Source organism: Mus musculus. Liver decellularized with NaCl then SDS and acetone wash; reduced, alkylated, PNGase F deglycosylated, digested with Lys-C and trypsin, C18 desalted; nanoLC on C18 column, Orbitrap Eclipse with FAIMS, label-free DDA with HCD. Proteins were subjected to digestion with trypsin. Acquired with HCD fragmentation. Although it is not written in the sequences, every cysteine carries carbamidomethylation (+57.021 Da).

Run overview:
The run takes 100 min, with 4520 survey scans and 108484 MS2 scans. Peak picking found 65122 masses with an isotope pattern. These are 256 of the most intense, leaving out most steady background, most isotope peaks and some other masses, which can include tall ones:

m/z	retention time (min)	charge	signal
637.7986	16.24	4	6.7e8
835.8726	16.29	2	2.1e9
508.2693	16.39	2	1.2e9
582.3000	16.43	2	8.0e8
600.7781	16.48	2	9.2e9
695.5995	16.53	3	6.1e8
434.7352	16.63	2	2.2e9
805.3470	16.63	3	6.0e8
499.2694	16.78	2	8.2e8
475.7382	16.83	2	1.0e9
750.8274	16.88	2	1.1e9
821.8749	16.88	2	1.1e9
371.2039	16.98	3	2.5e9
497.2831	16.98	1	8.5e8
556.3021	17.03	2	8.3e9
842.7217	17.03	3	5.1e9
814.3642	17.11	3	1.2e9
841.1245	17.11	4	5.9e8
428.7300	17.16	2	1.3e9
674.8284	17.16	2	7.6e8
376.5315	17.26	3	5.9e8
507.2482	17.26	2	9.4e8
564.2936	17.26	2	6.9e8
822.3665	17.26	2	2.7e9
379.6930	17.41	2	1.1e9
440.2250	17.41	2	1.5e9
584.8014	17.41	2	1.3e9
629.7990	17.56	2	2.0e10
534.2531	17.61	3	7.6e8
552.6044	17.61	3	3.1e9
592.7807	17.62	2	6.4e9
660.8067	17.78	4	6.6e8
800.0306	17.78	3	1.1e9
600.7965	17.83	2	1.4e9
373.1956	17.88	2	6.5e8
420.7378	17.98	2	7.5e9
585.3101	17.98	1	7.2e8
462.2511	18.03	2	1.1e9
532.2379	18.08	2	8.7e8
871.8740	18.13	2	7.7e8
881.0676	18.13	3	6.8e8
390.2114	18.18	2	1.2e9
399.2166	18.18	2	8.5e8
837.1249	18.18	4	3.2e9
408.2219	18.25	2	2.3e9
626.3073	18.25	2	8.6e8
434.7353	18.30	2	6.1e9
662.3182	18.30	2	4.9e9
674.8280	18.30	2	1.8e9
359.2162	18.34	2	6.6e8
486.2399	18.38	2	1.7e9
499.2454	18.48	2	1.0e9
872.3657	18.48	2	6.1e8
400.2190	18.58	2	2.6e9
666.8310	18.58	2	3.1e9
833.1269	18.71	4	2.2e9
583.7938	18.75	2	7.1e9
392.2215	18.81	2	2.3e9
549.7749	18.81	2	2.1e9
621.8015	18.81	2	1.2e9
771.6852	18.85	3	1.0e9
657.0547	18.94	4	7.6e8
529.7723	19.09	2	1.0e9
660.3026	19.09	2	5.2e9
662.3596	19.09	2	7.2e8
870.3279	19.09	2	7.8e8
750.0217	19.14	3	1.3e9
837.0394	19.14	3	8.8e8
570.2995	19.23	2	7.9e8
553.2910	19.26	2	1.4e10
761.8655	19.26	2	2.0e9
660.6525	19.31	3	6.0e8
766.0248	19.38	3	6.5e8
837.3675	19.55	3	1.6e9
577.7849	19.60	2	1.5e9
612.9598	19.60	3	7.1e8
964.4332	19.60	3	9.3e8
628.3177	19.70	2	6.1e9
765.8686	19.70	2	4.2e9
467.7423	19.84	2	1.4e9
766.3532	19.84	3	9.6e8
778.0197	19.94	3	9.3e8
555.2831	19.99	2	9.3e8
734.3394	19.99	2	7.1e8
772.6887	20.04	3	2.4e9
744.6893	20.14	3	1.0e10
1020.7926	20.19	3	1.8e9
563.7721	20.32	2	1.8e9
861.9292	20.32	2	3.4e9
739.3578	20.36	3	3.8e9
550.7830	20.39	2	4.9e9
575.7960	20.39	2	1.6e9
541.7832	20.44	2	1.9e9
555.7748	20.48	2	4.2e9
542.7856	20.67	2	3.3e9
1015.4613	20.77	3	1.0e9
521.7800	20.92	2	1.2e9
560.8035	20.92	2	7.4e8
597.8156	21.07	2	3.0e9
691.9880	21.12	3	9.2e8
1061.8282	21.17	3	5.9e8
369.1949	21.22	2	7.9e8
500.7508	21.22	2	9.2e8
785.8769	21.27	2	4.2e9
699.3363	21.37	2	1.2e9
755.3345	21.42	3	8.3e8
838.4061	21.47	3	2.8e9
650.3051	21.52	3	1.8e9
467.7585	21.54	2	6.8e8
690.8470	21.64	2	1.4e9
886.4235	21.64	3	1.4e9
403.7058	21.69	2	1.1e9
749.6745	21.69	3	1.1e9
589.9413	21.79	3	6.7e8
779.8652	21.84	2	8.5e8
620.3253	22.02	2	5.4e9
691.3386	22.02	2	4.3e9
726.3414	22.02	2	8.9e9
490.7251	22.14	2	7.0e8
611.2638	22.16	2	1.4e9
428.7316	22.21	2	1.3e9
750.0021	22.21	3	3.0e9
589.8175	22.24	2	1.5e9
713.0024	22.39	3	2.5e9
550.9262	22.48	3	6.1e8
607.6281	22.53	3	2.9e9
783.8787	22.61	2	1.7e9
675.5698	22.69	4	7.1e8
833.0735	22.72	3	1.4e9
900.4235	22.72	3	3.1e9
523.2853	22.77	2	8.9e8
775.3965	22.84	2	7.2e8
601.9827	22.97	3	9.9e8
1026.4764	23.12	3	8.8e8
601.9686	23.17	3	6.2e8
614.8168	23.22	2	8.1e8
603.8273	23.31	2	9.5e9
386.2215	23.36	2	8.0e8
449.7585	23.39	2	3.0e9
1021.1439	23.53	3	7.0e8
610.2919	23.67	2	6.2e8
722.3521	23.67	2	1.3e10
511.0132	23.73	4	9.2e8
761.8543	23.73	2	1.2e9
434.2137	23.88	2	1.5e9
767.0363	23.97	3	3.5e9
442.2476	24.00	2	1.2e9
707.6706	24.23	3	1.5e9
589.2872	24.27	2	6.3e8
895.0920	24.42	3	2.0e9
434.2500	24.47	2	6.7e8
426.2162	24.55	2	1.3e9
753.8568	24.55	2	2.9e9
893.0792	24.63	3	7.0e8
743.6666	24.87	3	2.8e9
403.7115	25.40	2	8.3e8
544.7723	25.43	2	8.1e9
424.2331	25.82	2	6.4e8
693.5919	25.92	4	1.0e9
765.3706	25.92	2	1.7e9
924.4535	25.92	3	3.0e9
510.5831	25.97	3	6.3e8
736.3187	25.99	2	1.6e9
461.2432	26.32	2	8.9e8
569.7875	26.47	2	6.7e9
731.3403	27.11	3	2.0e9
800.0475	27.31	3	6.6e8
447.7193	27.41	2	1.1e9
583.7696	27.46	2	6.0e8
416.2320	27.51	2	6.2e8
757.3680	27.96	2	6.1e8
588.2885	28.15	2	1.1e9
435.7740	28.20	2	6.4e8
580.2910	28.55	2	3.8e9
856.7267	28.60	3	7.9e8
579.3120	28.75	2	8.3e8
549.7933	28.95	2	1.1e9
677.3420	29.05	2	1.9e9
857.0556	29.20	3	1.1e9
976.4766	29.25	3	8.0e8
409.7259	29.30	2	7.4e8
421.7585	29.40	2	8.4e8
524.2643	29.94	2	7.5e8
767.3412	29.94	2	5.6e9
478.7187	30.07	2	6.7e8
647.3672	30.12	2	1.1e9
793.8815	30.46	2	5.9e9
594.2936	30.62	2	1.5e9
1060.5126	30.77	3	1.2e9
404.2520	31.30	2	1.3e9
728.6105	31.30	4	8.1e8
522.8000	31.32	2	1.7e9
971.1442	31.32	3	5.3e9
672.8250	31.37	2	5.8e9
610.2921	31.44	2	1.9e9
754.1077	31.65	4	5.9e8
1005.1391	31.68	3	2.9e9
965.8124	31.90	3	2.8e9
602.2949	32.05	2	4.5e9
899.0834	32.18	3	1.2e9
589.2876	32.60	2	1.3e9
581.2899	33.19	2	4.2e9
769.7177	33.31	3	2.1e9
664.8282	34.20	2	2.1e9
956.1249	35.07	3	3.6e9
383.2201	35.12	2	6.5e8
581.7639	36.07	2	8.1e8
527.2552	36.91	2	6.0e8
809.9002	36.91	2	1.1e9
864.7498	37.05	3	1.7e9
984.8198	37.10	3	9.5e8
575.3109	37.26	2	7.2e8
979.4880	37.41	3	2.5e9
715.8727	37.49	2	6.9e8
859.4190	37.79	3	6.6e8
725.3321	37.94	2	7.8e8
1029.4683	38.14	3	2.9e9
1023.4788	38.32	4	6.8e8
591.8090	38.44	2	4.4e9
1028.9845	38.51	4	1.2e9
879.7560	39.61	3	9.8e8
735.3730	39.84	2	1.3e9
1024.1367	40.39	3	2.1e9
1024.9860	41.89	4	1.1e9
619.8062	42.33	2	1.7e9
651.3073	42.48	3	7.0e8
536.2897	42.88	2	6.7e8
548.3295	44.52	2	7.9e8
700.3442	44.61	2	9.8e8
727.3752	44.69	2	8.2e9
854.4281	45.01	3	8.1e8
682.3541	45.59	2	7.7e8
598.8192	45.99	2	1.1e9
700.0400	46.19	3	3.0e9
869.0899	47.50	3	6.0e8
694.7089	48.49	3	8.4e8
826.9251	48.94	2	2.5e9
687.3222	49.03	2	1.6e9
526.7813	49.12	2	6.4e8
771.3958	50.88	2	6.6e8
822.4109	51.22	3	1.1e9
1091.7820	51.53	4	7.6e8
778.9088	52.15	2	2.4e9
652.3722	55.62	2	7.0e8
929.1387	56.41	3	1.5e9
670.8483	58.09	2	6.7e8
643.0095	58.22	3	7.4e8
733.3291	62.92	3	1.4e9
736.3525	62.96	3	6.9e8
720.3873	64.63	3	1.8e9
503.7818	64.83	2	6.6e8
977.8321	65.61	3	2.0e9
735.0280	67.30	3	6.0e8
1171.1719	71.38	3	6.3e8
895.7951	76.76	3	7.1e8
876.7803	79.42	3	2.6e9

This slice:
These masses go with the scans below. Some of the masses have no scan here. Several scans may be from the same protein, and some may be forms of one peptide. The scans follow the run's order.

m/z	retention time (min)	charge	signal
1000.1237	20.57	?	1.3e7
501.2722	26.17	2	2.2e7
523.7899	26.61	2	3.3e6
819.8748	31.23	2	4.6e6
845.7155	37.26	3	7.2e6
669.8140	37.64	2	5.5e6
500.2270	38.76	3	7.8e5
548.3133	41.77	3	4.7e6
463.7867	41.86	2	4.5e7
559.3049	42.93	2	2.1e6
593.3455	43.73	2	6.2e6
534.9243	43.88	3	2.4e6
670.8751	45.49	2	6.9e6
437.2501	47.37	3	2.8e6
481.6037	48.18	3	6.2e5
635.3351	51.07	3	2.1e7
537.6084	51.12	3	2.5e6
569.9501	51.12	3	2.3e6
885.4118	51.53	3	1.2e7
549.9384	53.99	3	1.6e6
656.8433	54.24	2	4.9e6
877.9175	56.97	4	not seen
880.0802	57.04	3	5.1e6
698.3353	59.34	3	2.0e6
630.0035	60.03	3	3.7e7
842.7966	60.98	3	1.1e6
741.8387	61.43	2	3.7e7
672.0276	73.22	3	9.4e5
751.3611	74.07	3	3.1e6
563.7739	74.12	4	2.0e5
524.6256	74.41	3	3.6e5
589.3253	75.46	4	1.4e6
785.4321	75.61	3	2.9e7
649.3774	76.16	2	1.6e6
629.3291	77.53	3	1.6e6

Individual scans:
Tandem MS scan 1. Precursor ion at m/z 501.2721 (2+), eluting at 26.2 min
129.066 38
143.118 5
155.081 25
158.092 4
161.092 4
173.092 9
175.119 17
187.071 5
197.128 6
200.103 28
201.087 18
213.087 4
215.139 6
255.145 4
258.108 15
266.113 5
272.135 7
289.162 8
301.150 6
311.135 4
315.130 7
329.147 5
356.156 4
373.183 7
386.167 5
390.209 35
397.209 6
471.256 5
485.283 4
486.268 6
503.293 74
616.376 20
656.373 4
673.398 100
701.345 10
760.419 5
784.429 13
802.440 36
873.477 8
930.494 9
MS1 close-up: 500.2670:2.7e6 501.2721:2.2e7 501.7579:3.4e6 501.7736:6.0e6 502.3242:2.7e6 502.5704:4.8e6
Fragment matches: 175.119 is y1, 289.162 is y2, 390.209 is y3, 503.293 is y4, 616.376 is y5, 673.398 is y6, 802.440 is y7, 873.477 is y8, 930.494 is y9, 129.066 is b2, 200.103 is b3, 329.147 is b4, 386.167 is b5, 158.092 is y1-NH3, 272.135 is y2-NH3, 373.183 is y3-NH3, 485.283 is y4-H2O, 486.268 is y4-NH3, 656.373 is y6-NH3, 784.429 is y7-H2O, 311.135 is b4-H2O, 301.150 is a4, 173.092 is int. AE-CO, 187.071 is int. EG, 197.128 is int. LT-H2O, 201.087 is int. AE, 215.139 is int. LT, 258.108 is int. GAE, 315.130 is int. GAEG
Leading candidate: AGAEGILTNR (high)
Source protein: Proto-oncogene vav (Vav1, P27870)

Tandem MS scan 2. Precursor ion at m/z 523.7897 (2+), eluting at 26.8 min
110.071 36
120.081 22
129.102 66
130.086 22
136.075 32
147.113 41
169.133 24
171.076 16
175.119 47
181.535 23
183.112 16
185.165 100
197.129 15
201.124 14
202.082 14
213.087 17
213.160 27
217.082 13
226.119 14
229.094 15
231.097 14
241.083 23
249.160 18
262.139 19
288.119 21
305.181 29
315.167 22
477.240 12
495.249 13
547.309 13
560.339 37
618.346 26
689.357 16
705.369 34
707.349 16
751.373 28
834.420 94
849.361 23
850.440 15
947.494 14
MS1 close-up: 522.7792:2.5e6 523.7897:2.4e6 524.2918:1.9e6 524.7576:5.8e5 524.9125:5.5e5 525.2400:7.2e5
Fragment matches: 147.113 is y1, 305.181 is y3, 547.309 is y5, 618.346 is y6, 834.420 is y8, 213.160 is b2, 129.102 is y1-H2O, 130.086 is y1-NH3, 185.165 is a2, 288.119 is int. SEA
Leading candidate: VLSEALEASK (high)
Source protein: Coiled-coil domain-containing protein 88B (Ccdc88b, Q4QRL3)

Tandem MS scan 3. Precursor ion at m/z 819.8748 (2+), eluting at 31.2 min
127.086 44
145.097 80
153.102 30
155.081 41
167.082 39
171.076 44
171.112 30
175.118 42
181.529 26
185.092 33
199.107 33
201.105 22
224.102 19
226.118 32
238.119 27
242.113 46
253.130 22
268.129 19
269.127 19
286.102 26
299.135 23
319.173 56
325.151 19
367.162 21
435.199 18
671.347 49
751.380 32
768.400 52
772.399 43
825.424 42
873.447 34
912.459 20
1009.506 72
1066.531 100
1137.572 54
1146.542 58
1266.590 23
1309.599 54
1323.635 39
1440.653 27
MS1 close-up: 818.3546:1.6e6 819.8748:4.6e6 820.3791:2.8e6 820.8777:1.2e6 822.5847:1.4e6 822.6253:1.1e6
Fragment matches: 175.118 is y1, 319.173 is y3, 772.399 is y7, 873.447 is y8, 1146.542 is y11, 1309.599 is y12, 1440.653 is y13, 199.107 is b2, 171.112 is a2
Leading candidate: TPMYGSQ(deam)TPLQDGSR (fairly high)
Source protein: Transcription elongation factor SPT5 (Supt5h, O55201)

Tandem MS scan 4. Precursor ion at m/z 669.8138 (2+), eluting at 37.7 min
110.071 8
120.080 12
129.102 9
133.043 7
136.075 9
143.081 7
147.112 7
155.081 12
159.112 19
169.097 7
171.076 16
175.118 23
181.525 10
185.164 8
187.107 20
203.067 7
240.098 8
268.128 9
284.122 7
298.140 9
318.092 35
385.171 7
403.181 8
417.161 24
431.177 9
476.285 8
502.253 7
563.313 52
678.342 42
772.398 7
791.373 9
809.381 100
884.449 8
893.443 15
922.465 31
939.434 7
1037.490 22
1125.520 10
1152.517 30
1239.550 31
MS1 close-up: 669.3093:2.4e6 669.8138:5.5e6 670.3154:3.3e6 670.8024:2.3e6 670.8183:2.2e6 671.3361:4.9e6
Fragment matches: 175.118 is y1, 476.285 is y4, 563.313 is y5, 678.342 is y6, 809.381 is y7, 922.465 is y8, 1037.490 is y9, 1152.517 is y10, 1239.550 is y11, 187.107 is b2, 417.161 is b4, 791.373 is y7-H2O, 169.097 is b2-H2O, 284.122 is b3-H2O, 159.112 is a2, 203.067 is int. SD, 318.092 is int. SDD, 403.181 is int. DSSL, 431.177 is int. SDDI
Leading candidate: VSDDIMDSSLTR (high)
Source protein: Farnesyl pyrophosphate synthase (Fdps, Q920E5)

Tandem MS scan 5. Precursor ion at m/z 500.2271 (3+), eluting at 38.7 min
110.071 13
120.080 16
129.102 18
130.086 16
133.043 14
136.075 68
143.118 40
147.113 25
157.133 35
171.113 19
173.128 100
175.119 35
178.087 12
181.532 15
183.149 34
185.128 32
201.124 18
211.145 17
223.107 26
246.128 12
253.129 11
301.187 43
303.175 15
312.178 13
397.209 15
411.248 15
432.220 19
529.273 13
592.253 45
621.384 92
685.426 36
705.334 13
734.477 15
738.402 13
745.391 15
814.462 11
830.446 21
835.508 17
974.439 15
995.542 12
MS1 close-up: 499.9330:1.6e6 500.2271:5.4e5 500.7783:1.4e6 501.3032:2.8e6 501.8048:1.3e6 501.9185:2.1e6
Fragment matches: 175.119 is y1, 303.175 is y3, 432.220 is y4, 592.253 is y5, 705.334 is y6, 974.439 is y9-CH4SO, 223.107 is a2, 397.209 is int. PIAD, 133.043 is Imm-C(cam), 136.075 is Imm-Y
Leading candidate: YSPIADM(ox)LCEAGR (fairly high)
Source protein: Peroxisomal bifunctional enzyme (Ehhadh, Q9DBM2)

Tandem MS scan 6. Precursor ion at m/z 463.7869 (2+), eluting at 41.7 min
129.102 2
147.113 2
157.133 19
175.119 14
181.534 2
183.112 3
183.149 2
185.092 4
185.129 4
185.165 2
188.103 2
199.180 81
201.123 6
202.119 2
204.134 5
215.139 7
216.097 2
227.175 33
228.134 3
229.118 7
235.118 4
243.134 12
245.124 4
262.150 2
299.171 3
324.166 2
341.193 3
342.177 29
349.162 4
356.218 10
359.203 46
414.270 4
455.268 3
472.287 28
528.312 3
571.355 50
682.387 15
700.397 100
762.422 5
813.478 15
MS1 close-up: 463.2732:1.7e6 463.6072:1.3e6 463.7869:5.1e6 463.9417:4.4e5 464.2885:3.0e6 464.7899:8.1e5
Fragment matches: 175.119 is y1, 262.150 is y2, 359.203 is y3, 472.287 is y4, 571.355 is y5, 700.397 is y6, 813.478 is y7, 227.175 is b2, 356.218 is b3, 245.124 is y2-NH3, 341.193 is y3-H2O, 342.177 is y3-NH3, 228.134 is y4-NH3 2+, 682.387 is y6-H2O, 199.180 is a2, 455.268 is parent-NH3 2+, 185.092 is int. PS, 201.123 is int. EV-CO, 215.139 is int. LE-CO, 229.118 is int. EV, 243.134 is int. LE
Leading candidate: LLEVIPSR (high)
Source protein: Peroxisomal bifunctional enzyme (Ehhadh, Q9DBM2)

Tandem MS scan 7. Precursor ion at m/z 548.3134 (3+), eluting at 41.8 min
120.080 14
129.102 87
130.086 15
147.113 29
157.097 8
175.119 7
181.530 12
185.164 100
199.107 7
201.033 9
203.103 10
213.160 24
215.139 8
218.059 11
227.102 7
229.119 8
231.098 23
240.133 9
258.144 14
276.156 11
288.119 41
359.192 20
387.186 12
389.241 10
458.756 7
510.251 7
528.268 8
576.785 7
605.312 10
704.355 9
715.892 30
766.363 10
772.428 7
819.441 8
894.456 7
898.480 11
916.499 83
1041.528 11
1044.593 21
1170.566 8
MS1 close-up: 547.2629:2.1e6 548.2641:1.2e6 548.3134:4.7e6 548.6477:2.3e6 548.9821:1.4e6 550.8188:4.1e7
Fragment matches: 147.113 is y1, 276.156 is y2, 389.241 is y3, 605.312 is y5, 819.441 is y7, 916.499 is y8, 458.756 is y8 2+, 1044.593 is y9, 715.892 is y13 2+, 772.428 is y14 2+, 213.160 is b2, 129.102 is y1-H2O, 130.086 is y1-NH3, 258.144 is y2-H2O, 898.480 is y8-H2O, 185.164 is a2, 157.097 is int. GV, 199.107 is int. PT, 203.103 is int. TE-CO, 215.139 is int. IT, 231.098 is int. TE, 288.119 is int. TEG, 387.186 is int. TEGV, 528.268 is int. PTLSE
Leading candidate: VITEGVKPTLSELEK (high)
Source protein: Transcription elongation factor SPT5 (Supt5h, O55201)

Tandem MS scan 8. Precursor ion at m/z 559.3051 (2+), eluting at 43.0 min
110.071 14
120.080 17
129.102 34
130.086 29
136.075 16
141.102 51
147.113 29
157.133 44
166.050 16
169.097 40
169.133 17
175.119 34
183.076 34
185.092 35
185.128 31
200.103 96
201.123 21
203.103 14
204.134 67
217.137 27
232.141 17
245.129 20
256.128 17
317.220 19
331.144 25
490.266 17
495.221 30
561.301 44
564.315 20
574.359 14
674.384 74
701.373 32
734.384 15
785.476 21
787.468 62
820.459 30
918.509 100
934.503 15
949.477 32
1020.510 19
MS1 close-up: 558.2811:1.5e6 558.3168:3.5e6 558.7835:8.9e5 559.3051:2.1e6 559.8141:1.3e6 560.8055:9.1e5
Fragment matches: 175.119 is y1, 490.266 is y4, 561.301 is y5, 674.384 is y6, 787.468 is y7, 918.509 is y8, 200.103 is b2, 331.144 is b3, 183.076 is b2-NH3
Leading candidate: AQMLLAEVSR (high)
Source protein: Coiled-coil domain-containing protein 88B (Ccdc88b, Q4QRL3)

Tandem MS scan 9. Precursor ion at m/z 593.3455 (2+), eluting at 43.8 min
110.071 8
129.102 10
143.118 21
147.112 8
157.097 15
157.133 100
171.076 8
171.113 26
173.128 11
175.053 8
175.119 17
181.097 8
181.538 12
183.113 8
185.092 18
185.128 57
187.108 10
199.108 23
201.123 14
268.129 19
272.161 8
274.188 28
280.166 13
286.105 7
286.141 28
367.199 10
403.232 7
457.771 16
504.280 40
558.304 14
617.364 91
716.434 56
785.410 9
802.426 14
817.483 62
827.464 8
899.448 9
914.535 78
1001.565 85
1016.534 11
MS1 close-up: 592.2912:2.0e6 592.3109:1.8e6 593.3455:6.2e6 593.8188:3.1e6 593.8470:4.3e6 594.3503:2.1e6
Fragment matches: 175.119 is y1, 274.188 is y2, 403.232 is y3, 504.280 is y4, 617.364 is y5, 716.434 is y6, 817.483 is y7, 914.535 is y8, 457.771 is y8 2+, 1001.565 is y9, 185.128 is b2, 272.161 is b3, 157.133 is a2, 157.097 is int. SP-CO, 171.113 is int. PT-CO, 173.128 is int. IS-CO, 181.097 is int. PT-H2O, 183.113 is int. IS-H2O, 185.092 is int. SP, 199.108 is int. PT, 201.123 is int. IS, 268.129 is int. SPT-H2O, 286.141 is int. SPT
Leading candidate: AISPTVITEVR (high)
Source protein: Peroxisomal bifunctional enzyme (Ehhadh, Q9DBM2)

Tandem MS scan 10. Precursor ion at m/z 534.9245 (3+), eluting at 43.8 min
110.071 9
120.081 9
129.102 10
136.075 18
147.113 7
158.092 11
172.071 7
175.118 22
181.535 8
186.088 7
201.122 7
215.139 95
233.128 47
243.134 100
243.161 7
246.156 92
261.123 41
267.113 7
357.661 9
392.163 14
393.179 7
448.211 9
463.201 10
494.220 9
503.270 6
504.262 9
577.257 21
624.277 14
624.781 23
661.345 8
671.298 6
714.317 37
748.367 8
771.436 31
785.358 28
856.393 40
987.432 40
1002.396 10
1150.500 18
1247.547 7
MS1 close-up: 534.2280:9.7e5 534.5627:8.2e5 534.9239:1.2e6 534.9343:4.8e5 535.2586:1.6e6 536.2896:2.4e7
Fragment matches: 175.118 is y1, 246.156 is y2, 448.211 is y4, 577.257 is y5, 714.317 is y6, 357.661 is y6 2+, 785.358 is y7, 393.179 is y7 2+, 856.393 is y8, 987.432 is y9, 494.220 is y9 2+, 1150.500 is y10, 1247.547 is y11, 624.277 is y11 2+, 243.134 is b2, 158.092 is y1-NH3, 215.139 is a2, 233.128 is int. PY-CO, 261.123 is int. PY, 392.163 is int. PYM, 463.201 is int. PYMA, 671.298 is int. PYMAAH, 110.071 is Imm-H, 136.075 is Imm-Y
Leading candidate: LEIPYMAAHESDAR (high)
Source protein: Eukaryotic translation initiation factor 3 subunit C (Eif3c, Q8R1B4)

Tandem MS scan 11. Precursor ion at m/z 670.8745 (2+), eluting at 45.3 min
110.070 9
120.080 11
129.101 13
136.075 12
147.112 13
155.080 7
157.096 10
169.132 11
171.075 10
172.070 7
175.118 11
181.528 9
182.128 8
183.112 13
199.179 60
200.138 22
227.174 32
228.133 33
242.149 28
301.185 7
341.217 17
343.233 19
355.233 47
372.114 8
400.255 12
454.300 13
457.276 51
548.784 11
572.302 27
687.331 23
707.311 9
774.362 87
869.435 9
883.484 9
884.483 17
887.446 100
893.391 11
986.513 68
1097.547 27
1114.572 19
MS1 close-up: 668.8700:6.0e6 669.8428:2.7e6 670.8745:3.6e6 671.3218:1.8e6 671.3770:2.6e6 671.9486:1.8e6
Fragment matches: 147.112 is y1, 343.233 is y3, 400.255 is y4, 457.276 is y5, 572.302 is y6, 687.331 is y7, 774.362 is y8, 887.446 is y9, 986.513 is y10, 1114.572 is y11, 227.174 is b2, 355.233 is b3, 454.300 is b4, 129.101 is y1-H2O, 869.435 is y9-H2O, 1097.547 is y11-NH3, 548.784 is y11-H2O 2+, 199.179 is a2, 155.080 is int. GP, 200.138 is int. QV-CO, 228.133 is int. QV, 242.149 is int. LQ, 341.217 is int. LQV
Leading candidate: ILQVLSDDGGPVK (high)
Source protein: Z-DNA-binding protein 1 (Zbp1, Q9QY24)

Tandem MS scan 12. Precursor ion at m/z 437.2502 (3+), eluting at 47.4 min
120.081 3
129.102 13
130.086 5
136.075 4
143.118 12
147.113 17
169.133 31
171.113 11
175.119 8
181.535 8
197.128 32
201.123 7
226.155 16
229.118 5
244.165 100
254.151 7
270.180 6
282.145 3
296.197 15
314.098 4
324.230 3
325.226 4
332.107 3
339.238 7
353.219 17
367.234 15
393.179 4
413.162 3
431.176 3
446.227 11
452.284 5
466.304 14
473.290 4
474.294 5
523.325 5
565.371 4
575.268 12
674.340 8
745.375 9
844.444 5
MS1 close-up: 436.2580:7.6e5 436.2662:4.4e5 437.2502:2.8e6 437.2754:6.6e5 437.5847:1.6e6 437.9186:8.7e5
Fragment matches: 147.113 is y1, 244.165 is y2, 446.227 is y4, 575.268 is y5, 674.340 is y6, 745.375 is y7, 844.444 is y8, 270.180 is b3, 367.234 is b4, 466.304 is b5, 565.371 is b6, 130.086 is y1-NH3, 226.155 is y2-H2O, 129.102 is a2, 339.238 is a4, 143.118 is int. GI-CO, 169.133 is int. PV-CO, 171.113 is int. GI, 197.128 is int. PV, 201.123 is int. VE-CO, 229.118 is int. VE, 296.197 is int. PVV, 314.098 is int. ESD-H2O, 332.107 is int. ESD, 431.176 is int. VESD
Leading candidate: VGIPVVAVESDPK (high)
Source protein: Peroxisomal bifunctional enzyme (Ehhadh, Q9DBM2)

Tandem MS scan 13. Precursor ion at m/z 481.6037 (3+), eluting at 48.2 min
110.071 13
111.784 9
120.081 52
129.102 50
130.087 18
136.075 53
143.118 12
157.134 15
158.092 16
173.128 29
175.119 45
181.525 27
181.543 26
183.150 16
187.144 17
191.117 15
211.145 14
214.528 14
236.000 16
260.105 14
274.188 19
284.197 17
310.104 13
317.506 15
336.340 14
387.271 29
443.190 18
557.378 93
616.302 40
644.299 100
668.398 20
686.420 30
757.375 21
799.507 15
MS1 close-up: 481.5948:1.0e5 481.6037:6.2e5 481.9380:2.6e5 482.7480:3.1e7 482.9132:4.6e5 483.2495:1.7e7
Fragment matches: 175.119 is y1, 274.188 is y2, 387.271 is y3, 557.378 is y5, 686.420 is y6, 799.507 is y7, 644.299 is b5, 757.375 is b6, 158.092 is y1-NH3, 616.302 is a5, 284.197 is int. GLL
Leading candidate: RQETELEGLLVR (high)
Source protein: Coiled-coil domain-containing protein 88B (Ccdc88b, Q4QRL3)

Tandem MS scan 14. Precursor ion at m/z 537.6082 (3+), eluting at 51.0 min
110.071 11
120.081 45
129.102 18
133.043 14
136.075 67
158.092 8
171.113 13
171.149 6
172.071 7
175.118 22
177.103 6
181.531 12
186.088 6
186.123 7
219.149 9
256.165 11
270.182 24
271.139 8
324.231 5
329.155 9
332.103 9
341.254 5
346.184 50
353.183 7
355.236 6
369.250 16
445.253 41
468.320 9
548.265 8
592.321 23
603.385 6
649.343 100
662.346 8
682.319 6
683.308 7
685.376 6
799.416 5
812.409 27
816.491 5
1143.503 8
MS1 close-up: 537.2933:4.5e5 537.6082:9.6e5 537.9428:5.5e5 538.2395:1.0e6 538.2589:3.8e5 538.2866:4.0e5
Fragment matches: 175.118 is y1, 346.184 is y3, 445.253 is y4, 592.321 is y5, 649.343 is y6, 812.409 is y7, 1143.503 is y10, 171.113 is b2, 270.182 is b3, 369.250 is b4, 468.320 is b5, 799.416 is b8, 158.092 is y1-NH3, 329.155 is y3-NH3, 341.254 is a4, 172.071 is int. GN, 256.165 is int. GVV, 271.139 is int. VGN, 332.103 is int. GNC, 355.236 is int. GVVV, 120.081 is Imm-F, 133.043 is Imm-C(cam), 136.075 is Imm-Y
Leading candidate: IGVVVGNCYGFVGNR (high)
Source protein: Peroxisomal bifunctional enzyme (Ehhadh, Q9DBM2)

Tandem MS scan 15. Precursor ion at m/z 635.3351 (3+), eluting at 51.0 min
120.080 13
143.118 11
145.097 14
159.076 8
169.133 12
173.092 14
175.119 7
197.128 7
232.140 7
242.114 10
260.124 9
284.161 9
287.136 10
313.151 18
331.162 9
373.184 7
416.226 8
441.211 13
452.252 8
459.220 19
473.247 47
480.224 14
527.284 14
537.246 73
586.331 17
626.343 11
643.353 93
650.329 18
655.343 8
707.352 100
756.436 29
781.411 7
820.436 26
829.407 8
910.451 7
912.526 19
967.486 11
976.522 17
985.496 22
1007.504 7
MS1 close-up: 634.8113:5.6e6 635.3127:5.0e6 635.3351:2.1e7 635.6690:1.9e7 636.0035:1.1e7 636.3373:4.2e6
Fragment matches: 175.119 is y1, 232.140 is y2, 480.224 is y4, 537.246 is y5, 650.329 is y6, 707.352 is y7, 820.436 is y8, 976.522 is y10, 173.092 is b2, 260.124 is b3, 331.162 is b4, 459.220 is b5, 655.343 is b7, 829.407 is b9, 985.496 is b11, 416.226 is y4-CH4SO, 473.247 is y5-CH4SO, 586.331 is y6-CH4SO, 643.353 is y7-CH4SO, 756.436 is y8-CH4SO, 912.526 is y10-CH4SO, 242.114 is b3-H2O, 313.151 is b4-H2O, 441.211 is b5-H2O, 967.486 is b11-H2O, 145.097 is a2, 159.076 is int. AS, 169.133 is int. PV-CO, 197.128 is int. PV, 284.161 is int. PVS, 287.136 is int. SAQ, 527.284 is int. PVSSVG
Leading candidate: TASAQPVSSVGVLGLGTM(ox)GR (high)
Source protein: Peroxisomal bifunctional enzyme (Ehhadh, Q9DBM2)

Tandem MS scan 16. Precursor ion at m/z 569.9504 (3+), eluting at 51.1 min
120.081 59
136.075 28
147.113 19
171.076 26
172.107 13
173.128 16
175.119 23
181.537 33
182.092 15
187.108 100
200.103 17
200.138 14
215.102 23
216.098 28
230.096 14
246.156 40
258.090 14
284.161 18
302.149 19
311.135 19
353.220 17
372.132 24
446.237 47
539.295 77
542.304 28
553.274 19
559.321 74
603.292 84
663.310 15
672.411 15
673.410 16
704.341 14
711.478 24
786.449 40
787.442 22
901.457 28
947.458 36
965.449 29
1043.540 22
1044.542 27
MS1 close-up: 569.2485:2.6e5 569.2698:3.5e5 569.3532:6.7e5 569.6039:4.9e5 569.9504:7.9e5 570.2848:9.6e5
Fragment matches: 175.119 is y1, 603.292 is y5, 302.149 is y5 2+, 704.341 is y6, 965.449 is y9, 215.102 is b2, 539.295 is y5-CH4SO, 901.457 is y9-CH4SO, 187.108 is a2, 120.081 is Imm-F
Leading candidate: DVTNLTVGGFTPM(ox)SPR (fairly high)
Source protein: Transcription elongation factor SPT5 (Supt5h, O55201)
Probable second peptide in the scan: SGQAGYVPCNILAEAR [z=3] - 246.156 is y2, 446.237 is y4, 559.321 is y5, 663.310 is b7, 786.449 is y7

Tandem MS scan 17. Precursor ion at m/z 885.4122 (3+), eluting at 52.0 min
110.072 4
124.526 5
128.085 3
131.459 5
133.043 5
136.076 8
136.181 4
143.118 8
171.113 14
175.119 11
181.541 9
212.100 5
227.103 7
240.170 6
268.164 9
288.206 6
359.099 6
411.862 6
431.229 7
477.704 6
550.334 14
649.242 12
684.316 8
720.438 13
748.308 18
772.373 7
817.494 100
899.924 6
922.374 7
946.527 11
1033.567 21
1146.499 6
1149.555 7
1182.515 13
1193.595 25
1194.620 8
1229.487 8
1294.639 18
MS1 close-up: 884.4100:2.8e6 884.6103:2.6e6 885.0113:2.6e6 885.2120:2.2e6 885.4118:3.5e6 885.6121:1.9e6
Fragment matches: 175.119 is y1, 288.206 is y2, 550.334 is y4, 720.438 is y6, 817.494 is y7, 946.527 is y8, 1033.567 is y9, 1193.595 is y10, 1294.639 is y11, 649.242 is b5, 748.308 is b6, 1229.487 is b11-H2O, 143.118 is int. GI-CO, 171.113 is int. GI, 227.103 is int. PE, 268.164 is int. PGI, 431.229 is int. PGIY, 110.072 is Imm-H, 133.043 is Imm-C(cam), 136.076 is Imm-Y
Leading candidate: YNSHM(ox)VPEDGTLTCSEPGIYVLR (high)
Source protein: SEC14-like protein 2 (Sec14l2, Q99J08)

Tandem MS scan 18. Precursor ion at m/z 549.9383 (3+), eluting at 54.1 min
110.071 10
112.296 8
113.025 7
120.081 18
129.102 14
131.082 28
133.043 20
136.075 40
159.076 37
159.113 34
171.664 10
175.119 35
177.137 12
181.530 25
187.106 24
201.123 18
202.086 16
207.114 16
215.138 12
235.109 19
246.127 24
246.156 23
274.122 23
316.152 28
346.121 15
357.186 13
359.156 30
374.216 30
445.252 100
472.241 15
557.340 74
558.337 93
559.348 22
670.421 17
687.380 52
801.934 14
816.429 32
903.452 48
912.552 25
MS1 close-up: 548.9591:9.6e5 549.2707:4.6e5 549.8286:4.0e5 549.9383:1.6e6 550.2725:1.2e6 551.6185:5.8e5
Fragment matches: 175.119 is y1, 246.156 is y2, 374.216 is y3, 445.252 is y4, 558.337 is y5, 687.380 is y6, 816.429 is y7, 903.452 is y8, 159.076 is b2, 359.156 is b4, 472.241 is b5, 357.186 is y3-NH3, 131.082 is a2, 201.123 is int. LS, 246.127 is int. LC-CO, 274.122 is int. LC, 133.043 is Imm-C(cam)
Leading candidate: SAEALCLSEELAQAR (high)
Source protein: Coiled-coil domain-containing protein 88B (Ccdc88b, Q4QRL3)

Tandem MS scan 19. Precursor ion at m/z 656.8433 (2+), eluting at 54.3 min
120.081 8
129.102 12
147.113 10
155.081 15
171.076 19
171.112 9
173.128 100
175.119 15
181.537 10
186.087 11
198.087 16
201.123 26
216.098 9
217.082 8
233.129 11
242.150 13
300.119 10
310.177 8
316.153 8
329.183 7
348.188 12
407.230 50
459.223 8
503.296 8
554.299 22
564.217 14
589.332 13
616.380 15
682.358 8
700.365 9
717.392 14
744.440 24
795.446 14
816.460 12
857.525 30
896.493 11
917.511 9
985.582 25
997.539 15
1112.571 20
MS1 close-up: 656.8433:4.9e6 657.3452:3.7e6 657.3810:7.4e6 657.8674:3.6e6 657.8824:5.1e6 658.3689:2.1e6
Fragment matches: 147.113 is y1, 310.177 is y2, 407.230 is y3, 554.299 is y4, 682.358 is y5, 795.446 is y6, 896.493 is y7, 997.539 is y8, 1112.571 is y9, 201.123 is b2, 316.153 is b3, 129.102 is y1-H2O, 173.128 is a2, 217.082 is int. DT, 242.150 is int. LQ, 120.081 is Imm-F
Leading candidate: SLDTTLQFPYK (high)
Source protein: Proto-oncogene vav (Vav1, P27870)
Probable second peptide in the scan: GSALQLQLSQLR [z=2] - 175.119 is y1, 216.098 is b3, 329.183 is b4, 503.296 is y4, 616.380 is y5, 744.440 is y6, 857.525 is y7, 985.582 is y8

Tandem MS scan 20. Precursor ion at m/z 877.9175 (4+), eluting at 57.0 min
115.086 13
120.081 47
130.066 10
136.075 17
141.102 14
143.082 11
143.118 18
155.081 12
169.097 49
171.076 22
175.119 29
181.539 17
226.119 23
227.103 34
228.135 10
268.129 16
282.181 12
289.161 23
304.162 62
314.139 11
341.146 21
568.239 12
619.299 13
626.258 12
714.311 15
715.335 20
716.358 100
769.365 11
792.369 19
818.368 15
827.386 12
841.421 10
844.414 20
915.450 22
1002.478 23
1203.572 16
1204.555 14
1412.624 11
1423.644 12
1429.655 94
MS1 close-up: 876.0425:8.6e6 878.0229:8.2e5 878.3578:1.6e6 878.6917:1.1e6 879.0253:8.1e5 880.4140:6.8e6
Fragment matches: 175.119 is y1, 304.162 is y2, 619.299 is y5, 716.358 is y6, 844.414 is y7, 915.450 is y8, 1002.478 is y9, 1203.572 is y11, 1429.655 is y13, 715.335 is y13 2+, 769.365 is b8, 827.386 is y7-NH3, 1412.624 is y13-NH3, 169.097 is b2-H2O, 115.086 is int. AA-CO, 143.082 is int. AA, 226.119 is int. QP, 227.103 is int. PE, 228.135 is int. IGG, 282.181 is int. PAI, 341.146 is int. PEN
Leading candidate: VSSPEPATWSIGGAASGDGAPAIPENSSAQPSLDER (fairly high)
Source protein: Z-DNA-binding protein 1 (Zbp1, Q9QY24)

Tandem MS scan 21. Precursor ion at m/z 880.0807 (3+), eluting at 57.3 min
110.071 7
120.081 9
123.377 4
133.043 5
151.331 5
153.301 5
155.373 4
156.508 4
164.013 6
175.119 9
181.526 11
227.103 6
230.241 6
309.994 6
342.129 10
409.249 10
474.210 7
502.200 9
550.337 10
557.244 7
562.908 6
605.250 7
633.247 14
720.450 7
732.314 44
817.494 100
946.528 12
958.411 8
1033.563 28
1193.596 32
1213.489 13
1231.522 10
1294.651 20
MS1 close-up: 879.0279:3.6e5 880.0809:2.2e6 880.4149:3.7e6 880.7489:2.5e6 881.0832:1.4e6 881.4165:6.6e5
Compared with scan 17, the neutral mass is about 15.99 Da lighter. Recurring here: that scan's y1, y4, y6, y7, y8, y9, y10 and y11. Shifted by that mass: scan 17's b5 to 633.247, b6 to 732.314.
Fragment matches: 175.119 is y1, 550.337 is y4, 720.450 is y6, 817.494 is y7, 409.249 is y7 2+, 946.528 is y8, 1033.563 is y9, 1193.596 is y10, 1294.651 is y11, 502.200 is b4, 633.247 is b5, 732.314 is b6, 958.411 is b8, 1231.522 is b11, 1213.489 is b11-H2O, 474.210 is a4, 605.250 is a5, 227.103 is int. PE, 342.129 is int. PED, 110.071 is Imm-H, 133.043 is Imm-C(cam)
Leading candidate: YNSHMVPEDGTLTCSEPGIYVLR (high)
Source protein: SEC14-like protein 2 (Sec14l2, Q99J08)

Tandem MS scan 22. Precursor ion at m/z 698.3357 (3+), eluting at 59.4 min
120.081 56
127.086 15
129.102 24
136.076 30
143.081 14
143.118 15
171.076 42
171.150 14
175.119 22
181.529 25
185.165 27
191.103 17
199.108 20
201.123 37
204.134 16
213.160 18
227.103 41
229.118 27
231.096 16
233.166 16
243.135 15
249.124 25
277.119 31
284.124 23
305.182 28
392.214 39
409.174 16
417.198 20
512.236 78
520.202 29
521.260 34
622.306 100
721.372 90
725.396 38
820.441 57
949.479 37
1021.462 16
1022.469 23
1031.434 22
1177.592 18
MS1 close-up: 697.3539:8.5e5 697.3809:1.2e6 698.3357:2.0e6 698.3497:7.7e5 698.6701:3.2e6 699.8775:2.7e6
Fragment matches: 204.134 is y2, 305.182 is y3, 392.214 is y4, 521.260 is y5, 622.306 is y6, 721.372 is y7, 820.441 is y8, 949.479 is y9, 1177.592 is y11, 277.119 is b2, 520.202 is b4, 1031.434 is b9, 129.102 is y1-H2O, 249.124 is a2, 199.108 is int. PE-CO, 201.123 is int. VT, 227.103 is int. PE, 229.118 is int. ID, 231.096 is int. TE, 243.135 is int. LE, 284.124 is int. PEG, 417.198 is int. VTES, 512.236 is int. PEGID, 120.081 is Imm-F
Leading candidate: FEDQPEGIDLEVVTESTGK (high)
Source protein: Transcription elongation factor SPT5 (Supt5h, O55201)

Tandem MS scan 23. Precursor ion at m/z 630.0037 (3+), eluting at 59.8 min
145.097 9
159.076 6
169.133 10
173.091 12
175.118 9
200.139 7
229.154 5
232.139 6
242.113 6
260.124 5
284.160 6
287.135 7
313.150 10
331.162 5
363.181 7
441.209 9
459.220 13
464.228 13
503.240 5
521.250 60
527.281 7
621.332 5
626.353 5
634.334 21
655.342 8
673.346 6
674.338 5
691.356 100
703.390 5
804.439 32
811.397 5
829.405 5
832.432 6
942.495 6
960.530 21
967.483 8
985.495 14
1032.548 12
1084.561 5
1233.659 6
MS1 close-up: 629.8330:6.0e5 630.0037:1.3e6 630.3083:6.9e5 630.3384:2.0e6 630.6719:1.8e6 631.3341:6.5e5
Relative to scan 15, this peptide measures about 15.99 Da lighter. Recurring here: scan 15's b3, b4, b5, b7, b9, b11, y1 and y2. Moved by the same mass: that scan's y4 to 464.228, y5 to 521.250, y6 to 634.334, y7 to 691.356, y8 to 804.439.
Fragment matches: 175.118 is y1, 232.139 is y2, 363.181 is y3, 464.228 is y4, 521.250 is y5, 634.334 is y6, 691.356 is y7, 804.439 is y8, 960.530 is y10, 1233.659 is y13, 173.091 is b2, 260.124 is b3, 331.162 is b4, 459.220 is b5, 655.342 is b7, 829.405 is b9, 985.495 is b11, 1084.561 is b12, 503.240 is y5-H2O, 673.346 is y7-H2O, 242.113 is b3-H2O, 313.150 is b4-H2O, 441.209 is b5-H2O, 811.397 is b9-H2O, 967.483 is b11-H2O, 145.097 is a2, 159.076 is int. AS, 284.160 is int. PVS, 287.135 is int. SAQ, 527.281 is int. PVSSVG
Leading candidate: TASAQPVSSVGVLGLGTMGR (high)
Source protein: Peroxisomal bifunctional enzyme (Ehhadh, Q9DBM2)

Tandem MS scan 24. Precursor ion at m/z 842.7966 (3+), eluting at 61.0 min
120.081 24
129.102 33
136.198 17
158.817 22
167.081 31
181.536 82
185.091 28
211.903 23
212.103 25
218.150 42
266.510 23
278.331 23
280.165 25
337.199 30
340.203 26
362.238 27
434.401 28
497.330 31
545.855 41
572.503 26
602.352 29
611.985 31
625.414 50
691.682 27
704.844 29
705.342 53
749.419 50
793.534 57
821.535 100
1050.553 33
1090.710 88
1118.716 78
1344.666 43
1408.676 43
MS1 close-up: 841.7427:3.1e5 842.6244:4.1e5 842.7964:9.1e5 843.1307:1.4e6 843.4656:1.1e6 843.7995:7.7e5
Fragment matches: 218.150 is y2, 602.352 is y6, 749.419 is y7, 1050.553 is y10, 1408.676 is y13, 704.844 is y13 2+, 625.414 is b5, 821.535 is b7, 129.102 is y1-H2O, 120.081 is Imm-F
Leading candidate: RILNKPVPSLPNM(ox)DSVFAEAIAK (fairly high)
Source protein: Peroxisomal bifunctional enzyme (Ehhadh, Q9DBM2)

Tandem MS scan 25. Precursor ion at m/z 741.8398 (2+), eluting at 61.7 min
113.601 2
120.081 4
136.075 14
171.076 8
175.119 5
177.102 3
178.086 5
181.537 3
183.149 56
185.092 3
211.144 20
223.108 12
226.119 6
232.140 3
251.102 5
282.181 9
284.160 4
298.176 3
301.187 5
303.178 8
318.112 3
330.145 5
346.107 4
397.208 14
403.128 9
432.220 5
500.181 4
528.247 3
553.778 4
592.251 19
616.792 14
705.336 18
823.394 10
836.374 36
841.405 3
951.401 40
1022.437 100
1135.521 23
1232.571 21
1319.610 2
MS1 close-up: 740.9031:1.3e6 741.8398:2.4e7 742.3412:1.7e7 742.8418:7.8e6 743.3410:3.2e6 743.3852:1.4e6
Relative to scan 5, this peptide measures about 15.99 Da lighter. The peaks in common include scan 5's y1, y3, y4, y5 and y6.
Fragment matches: 175.119 is y1, 232.140 is y2, 303.178 is y3, 432.220 is y4, 592.251 is y5, 705.336 is y6, 836.374 is y7, 951.401 is y8, 1022.437 is y9, 1135.521 is y10, 1232.571 is y11, 616.792 is y11 2+, 1319.610 is y12, 251.102 is b2, 330.145 is b3-H2O, 223.108 is a2, 183.149 is int. PI-CO, 185.092 is int. SP, 211.144 is int. PI, 282.181 is int. PIA, 298.176 is int. SPI, 318.112 is int. ADM, 397.208 is int. PIAD, 528.247 is int. PIADM, 136.075 is Imm-Y
Leading candidate: YSPIADMLCEAGR (high)
Source protein: Peroxisomal bifunctional enzyme (Ehhadh, Q9DBM2)

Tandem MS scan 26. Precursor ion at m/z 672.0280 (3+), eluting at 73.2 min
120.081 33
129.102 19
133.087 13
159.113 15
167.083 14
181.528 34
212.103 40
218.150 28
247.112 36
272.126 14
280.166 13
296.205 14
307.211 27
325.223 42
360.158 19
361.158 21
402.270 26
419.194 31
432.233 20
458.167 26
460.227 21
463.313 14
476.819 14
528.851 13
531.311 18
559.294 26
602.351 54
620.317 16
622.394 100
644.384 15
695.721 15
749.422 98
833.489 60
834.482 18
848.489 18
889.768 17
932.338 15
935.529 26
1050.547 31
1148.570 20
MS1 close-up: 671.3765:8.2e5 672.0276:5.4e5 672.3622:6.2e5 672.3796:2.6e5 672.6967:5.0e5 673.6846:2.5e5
Against scan 24, the neutral mass is about 512.31 Da lighter. Shared peaks include scan 24's y2, y6, y7 and y10.
Fragment matches: 218.150 is y2, 402.270 is y4, 531.311 is y5, 602.351 is y6, 749.422 is y7, 848.489 is y8, 935.529 is y9, 1050.547 is y10, 325.223 is b3, 622.394 is b6, 833.489 is b8, 129.102 is y1-H2O, 307.211 is b3-H2O, 1148.570 is b11-H2O, 212.103 is int. PN, 272.126 is int. AEA, 419.194 is int. FAEA, 120.081 is Imm-F
Leading candidate: KPVPSLPNMDSVFAEAIAK (high)
Source protein: Peroxisomal bifunctional enzyme (Ehhadh, Q9DBM2)

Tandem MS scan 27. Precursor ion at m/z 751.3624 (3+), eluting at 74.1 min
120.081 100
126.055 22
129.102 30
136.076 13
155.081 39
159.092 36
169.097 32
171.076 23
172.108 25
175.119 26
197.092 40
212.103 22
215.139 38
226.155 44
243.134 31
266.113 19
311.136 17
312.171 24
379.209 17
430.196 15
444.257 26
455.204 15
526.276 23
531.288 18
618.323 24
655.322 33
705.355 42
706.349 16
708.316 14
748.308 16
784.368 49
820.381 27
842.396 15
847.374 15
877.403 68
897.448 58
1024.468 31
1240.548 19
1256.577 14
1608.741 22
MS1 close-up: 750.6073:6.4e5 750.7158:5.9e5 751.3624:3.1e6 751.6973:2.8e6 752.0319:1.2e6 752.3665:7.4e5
Fragment matches: 175.119 is y1, 379.209 is y3, 526.276 is y4, 655.322 is y5, 784.368 is y6, 897.448 is y7, 1608.741 is y14, 243.134 is b2, 1256.577 is b12, 215.139 is a2, 120.081 is Imm-F
Leading candidate: IEEGSKPEDVDGVLEEFGFR (fairly high)
Source protein: Peroxisomal bifunctional enzyme (Ehhadh, Q9DBM2)

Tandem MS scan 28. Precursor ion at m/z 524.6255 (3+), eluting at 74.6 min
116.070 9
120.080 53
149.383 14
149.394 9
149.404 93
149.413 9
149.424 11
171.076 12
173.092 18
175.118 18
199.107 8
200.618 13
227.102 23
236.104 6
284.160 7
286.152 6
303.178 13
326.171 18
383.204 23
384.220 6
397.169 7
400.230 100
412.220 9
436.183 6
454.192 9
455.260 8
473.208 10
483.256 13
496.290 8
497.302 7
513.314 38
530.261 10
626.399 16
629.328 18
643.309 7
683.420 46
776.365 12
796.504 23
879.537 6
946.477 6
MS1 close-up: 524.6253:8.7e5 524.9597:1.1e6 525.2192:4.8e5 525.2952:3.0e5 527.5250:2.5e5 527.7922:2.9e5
Fragment matches: 175.118 is y1, 303.178 is y3, 400.230 is y4, 200.618 is y4 2+, 513.314 is y5, 626.399 is y6, 683.420 is y7, 796.504 is y8, 530.261 is b5, 629.328 is b6, 776.365 is b7, 946.477 is b9, 496.290 is y5-NH3, 879.537 is y9-CH4SO, 286.152 is b3-H2O, 383.204 is b4-H2O, 199.107 is int. PE-CO, 227.102 is int. PE, 326.171 is int. PEV, 473.208 is int. PEVM(ox), 643.309 is int. PEVM(ox)LG, 120.080 is Imm-F
Leading candidate: VGFPEVM(ox)LGILPGAR (high)
Source protein: Peroxisomal bifunctional enzyme (Ehhadh, Q9DBM2)

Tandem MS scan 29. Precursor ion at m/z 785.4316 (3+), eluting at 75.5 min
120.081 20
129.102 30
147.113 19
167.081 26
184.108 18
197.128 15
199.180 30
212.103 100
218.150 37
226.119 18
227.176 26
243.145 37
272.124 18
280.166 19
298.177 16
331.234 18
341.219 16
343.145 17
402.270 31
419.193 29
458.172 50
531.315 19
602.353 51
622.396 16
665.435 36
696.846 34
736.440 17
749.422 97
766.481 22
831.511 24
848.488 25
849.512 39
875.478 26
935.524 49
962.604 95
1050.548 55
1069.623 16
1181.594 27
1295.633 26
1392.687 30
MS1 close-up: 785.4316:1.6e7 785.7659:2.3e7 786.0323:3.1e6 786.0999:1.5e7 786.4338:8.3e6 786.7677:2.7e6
Against scan 26, the neutral mass is about 340.21 Da heavier. The peaks in common include that scan's y2, y4, y5, y6, y7, y8, y9 and y10. Moved by the same mass: scan 26's b3 to 665.435 (b6 here), b6 to 962.604 (b9 here).
Fragment matches: 147.113 is y1, 218.150 is y2, 331.234 is y3, 402.270 is y4, 531.315 is y5, 602.353 is y6, 749.422 is y7, 848.488 is y8, 935.524 is y9, 1050.548 is y10, 1181.594 is y11, 1295.633 is y12, 1392.687 is y13, 696.846 is y13 2+, 227.176 is b2, 341.219 is b3, 665.435 is b6, 849.512 is b8, 962.604 is b9, 129.102 is y1-H2O, 831.511 is b8-H2O, 199.180 is a2, 184.108 is int. PN-CO, 197.128 is int. PV, 212.103 is int. PN, 243.145 is int. NK, 272.124 is int. AEA, 280.166 is int. PSL-H2O, 298.177 is int. PSL, 343.145 is int. PNM, 419.193 is int. FAEA, 458.172 is int. PNMD, 120.081 is Imm-F
Leading candidate: ILNKPVPSLPNMDSVFAEAIAK (high)
Source protein: Peroxisomal bifunctional enzyme (Ehhadh, Q9DBM2)

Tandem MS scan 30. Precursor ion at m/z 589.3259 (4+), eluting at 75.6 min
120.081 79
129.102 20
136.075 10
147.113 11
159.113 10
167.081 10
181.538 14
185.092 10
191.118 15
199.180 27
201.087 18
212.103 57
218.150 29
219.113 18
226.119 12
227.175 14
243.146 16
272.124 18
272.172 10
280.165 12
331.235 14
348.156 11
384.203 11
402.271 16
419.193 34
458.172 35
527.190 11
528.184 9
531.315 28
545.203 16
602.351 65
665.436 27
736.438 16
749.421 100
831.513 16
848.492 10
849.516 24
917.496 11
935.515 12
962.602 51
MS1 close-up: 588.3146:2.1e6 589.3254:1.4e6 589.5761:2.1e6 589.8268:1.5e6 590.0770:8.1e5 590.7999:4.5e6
Same neutral mass as scan 29, at another charge and at about the same time. The peaks in common include scan 29's y2, y3, y4, y5, y6, y7, y8 and y9.
Fragment matches: 147.113 is y1, 218.150 is y2, 331.235 is y3, 402.271 is y4, 531.315 is y5, 602.351 is y6, 749.421 is y7, 848.492 is y8, 935.515 is y9, 227.175 is b2, 665.436 is b6, 849.516 is b8, 962.602 is b9, 129.102 is y1-H2O, 831.513 is b8-H2O, 199.180 is a2, 167.081 is int. PS-H2O, 185.092 is int. PS, 191.118 is int. FA-CO, 201.087 is int. AE, 212.103 is int. PN, 219.113 is int. FA, 243.146 is int. NK, 272.124 is int. AEA, 348.156 is int. FAE, 419.193 is int. FAEA, 458.172 is int. PNMD, 545.203 is int. PNMDS, 120.081 is Imm-F
Leading candidate: ILNKPVPSLPNMDSVFAEAIAK (high)
Source protein: Peroxisomal bifunctional enzyme (Ehhadh, Q9DBM2)

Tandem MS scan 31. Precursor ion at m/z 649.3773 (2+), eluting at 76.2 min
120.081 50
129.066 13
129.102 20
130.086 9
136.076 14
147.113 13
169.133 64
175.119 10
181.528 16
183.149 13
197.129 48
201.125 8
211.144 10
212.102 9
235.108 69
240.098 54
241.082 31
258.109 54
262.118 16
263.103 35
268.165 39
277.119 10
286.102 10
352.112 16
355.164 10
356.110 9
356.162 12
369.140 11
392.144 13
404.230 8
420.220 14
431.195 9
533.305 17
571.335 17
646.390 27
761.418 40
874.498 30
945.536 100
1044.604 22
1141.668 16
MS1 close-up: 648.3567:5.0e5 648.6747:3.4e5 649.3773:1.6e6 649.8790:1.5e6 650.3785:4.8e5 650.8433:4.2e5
Fragment matches: 175.119 is y1, 420.220 is y4, 533.305 is y5, 646.390 is y6, 761.418 is y7, 874.498 is y8, 945.536 is y9, 1044.604 is y10, 1141.668 is y11, 571.335 is y11 2+, 129.102 is a2, 268.165 is int. PVA
Leading candidate: GVPVALDLITSGR (high)
Source protein: Peroxisomal bifunctional enzyme (Ehhadh, Q9DBM2)

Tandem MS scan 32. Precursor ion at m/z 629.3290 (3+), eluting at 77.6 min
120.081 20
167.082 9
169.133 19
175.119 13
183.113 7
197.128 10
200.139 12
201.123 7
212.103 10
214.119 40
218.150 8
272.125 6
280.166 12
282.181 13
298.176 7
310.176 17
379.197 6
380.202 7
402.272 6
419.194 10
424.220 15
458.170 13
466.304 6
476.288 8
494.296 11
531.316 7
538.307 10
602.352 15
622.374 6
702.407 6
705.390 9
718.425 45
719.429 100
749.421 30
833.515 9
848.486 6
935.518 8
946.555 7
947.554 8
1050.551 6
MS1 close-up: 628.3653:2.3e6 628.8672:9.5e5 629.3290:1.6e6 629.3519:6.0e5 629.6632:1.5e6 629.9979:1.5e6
Compared with scan 26, the neutral mass is about 128.10 Da lighter. Shared peaks include scan 26's y2, y4, y5, y6, y7, y8, y9 and y10. Moved by the same mass: that scan's b3 to 197.128 (b2 here), b6 to 494.296 (b5 here), b8 to 705.390 (b7 here).
Fragment matches: 218.150 is y2, 402.272 is y4, 531.316 is y5, 602.352 is y6, 749.421 is y7, 848.486 is y8, 935.518 is y9, 1050.551 is y10, 197.128 is b2, 494.296 is b5, 705.390 is b7, 200.139 is y2-H2O, 201.123 is y2-NH3, 476.288 is b5-H2O, 169.133 is a2, 466.304 is a5, 272.125 is int. AEA, 280.166 is int. PSL-H2O, 298.176 is int. PSL, 419.194 is int. FAEA, 458.170 is int. PNMD, 120.081 is Imm-F
Leading candidate: PVPSLPNMDSVFAEAIAK (high)
Source protein: Peroxisomal bifunctional enzyme (Ehhadh, Q9DBM2)

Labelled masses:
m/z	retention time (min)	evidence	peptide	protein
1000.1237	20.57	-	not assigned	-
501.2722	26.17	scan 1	AGAEGILTNR	Vav1
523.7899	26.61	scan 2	VLSEALEASK	Ccdc88b
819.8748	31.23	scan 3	TPMYGSQ(deam)TPLQDGSR	Supt5h
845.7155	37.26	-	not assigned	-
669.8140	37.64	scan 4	VSDDIMDSSLTR	Fdps
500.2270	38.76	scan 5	YSPIADM(ox)LCEAGR	Ehhadh
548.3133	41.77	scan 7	VITEGVKPTLSELEK	Supt5h
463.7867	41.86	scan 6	LLEVIPSR	Ehhadh
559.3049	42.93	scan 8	AQMLLAEVSR	Ccdc88b
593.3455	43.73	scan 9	AISPTVITEVR	Ehhadh
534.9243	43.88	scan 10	LEIPYMAAHESDAR	Eif3c
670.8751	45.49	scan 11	ILQVLSDDGGPVK	Zbp1
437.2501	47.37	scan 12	VGIPVVAVESDPK	Ehhadh
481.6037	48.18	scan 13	RQETELEGLLVR	Ccdc88b
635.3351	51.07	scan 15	TASAQPVSSVGVLGLGTM(ox)GR	Ehhadh
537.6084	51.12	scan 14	IGVVVGNCYGFVGNR	Ehhadh
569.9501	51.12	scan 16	DVTNLTVGGFTPM(ox)SPR	Supt5h
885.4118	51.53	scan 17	YNSHM(ox)VPEDGTLTCSEPGIYVLR	Sec14l2
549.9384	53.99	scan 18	SAEALCLSEELAQAR	Ccdc88b
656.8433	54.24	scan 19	SLDTTLQFPYK	Vav1
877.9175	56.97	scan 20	VSSPEPATWSIGGAASGDGAPAIPENSSAQPSLDER	Zbp1
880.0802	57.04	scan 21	YNSHMVPEDGTLTCSEPGIYVLR	Sec14l2
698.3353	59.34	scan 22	FEDQPEGIDLEVVTESTGK	Supt5h
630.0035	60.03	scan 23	TASAQPVSSVGVLGLGTMGR	Ehhadh
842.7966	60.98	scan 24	RILNKPVPSLPNM(ox)DSVFAEAIAK	Ehhadh
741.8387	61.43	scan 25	YSPIADMLCEAGR	Ehhadh
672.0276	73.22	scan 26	KPVPSLPNMDSVFAEAIAK	Ehhadh
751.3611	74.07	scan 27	IEEGSKPEDVDGVLEEFGFR	Ehhadh
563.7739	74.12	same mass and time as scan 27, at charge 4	IEEGSKPEDVDGVLEEFGFR	Ehhadh
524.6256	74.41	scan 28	VGFPEVM(ox)LGILPGAR	Ehhadh
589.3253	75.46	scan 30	ILNKPVPSLPNMDSVFAEAIAK	Ehhadh
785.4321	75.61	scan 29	ILNKPVPSLPNMDSVFAEAIAK	Ehhadh
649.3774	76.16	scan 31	GVPVALDLITSGR	Ehhadh
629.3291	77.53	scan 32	PVPSLPNMDSVFAEAIAK	Ehhadh

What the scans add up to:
- Scans 1 and 19: 2 peptides of Proto-oncogene vav (Vav1, P27870). These scans cover residues 679-688 and 756-766 of its 845 residues.
- Scans 2, 8, 13 and 18: 4 peptides of Coiled-coil domain-containing protein 88B (Ccdc88b, Q4QRL3). These scans cover residues 363-372, 764-778, 1092-1103 and 1173-1182 of its 1481 residues.
- Scans 3, 7, 16 and 22: 4 peptides of Transcription elongation factor SPT5 (Supt5h, O55201). These scans cover residues 379-412, 651-666 and 778-792 of its 1082 residues.
- Scans 5, 6, 9, 12, 14, 15, 23, 24, 25, 26, 27, 28, 29, 30, 31 and 32: 13 peptides of Peroxisomal bifunctional enzyme (Ehhadh, Q9DBM2). These scans cover residues 23-33, 118-132, 142-154, 195-217, 289-308, 317-329, 437-444, 464-478, 491-510 and 553-565 of its 718 residues.
- Scans 11 and 20: 2 peptides of Z-DNA-binding protein 1 (Zbp1, Q9QY24). These scans cover residues 18-30 and 58-93 of its 411 residues.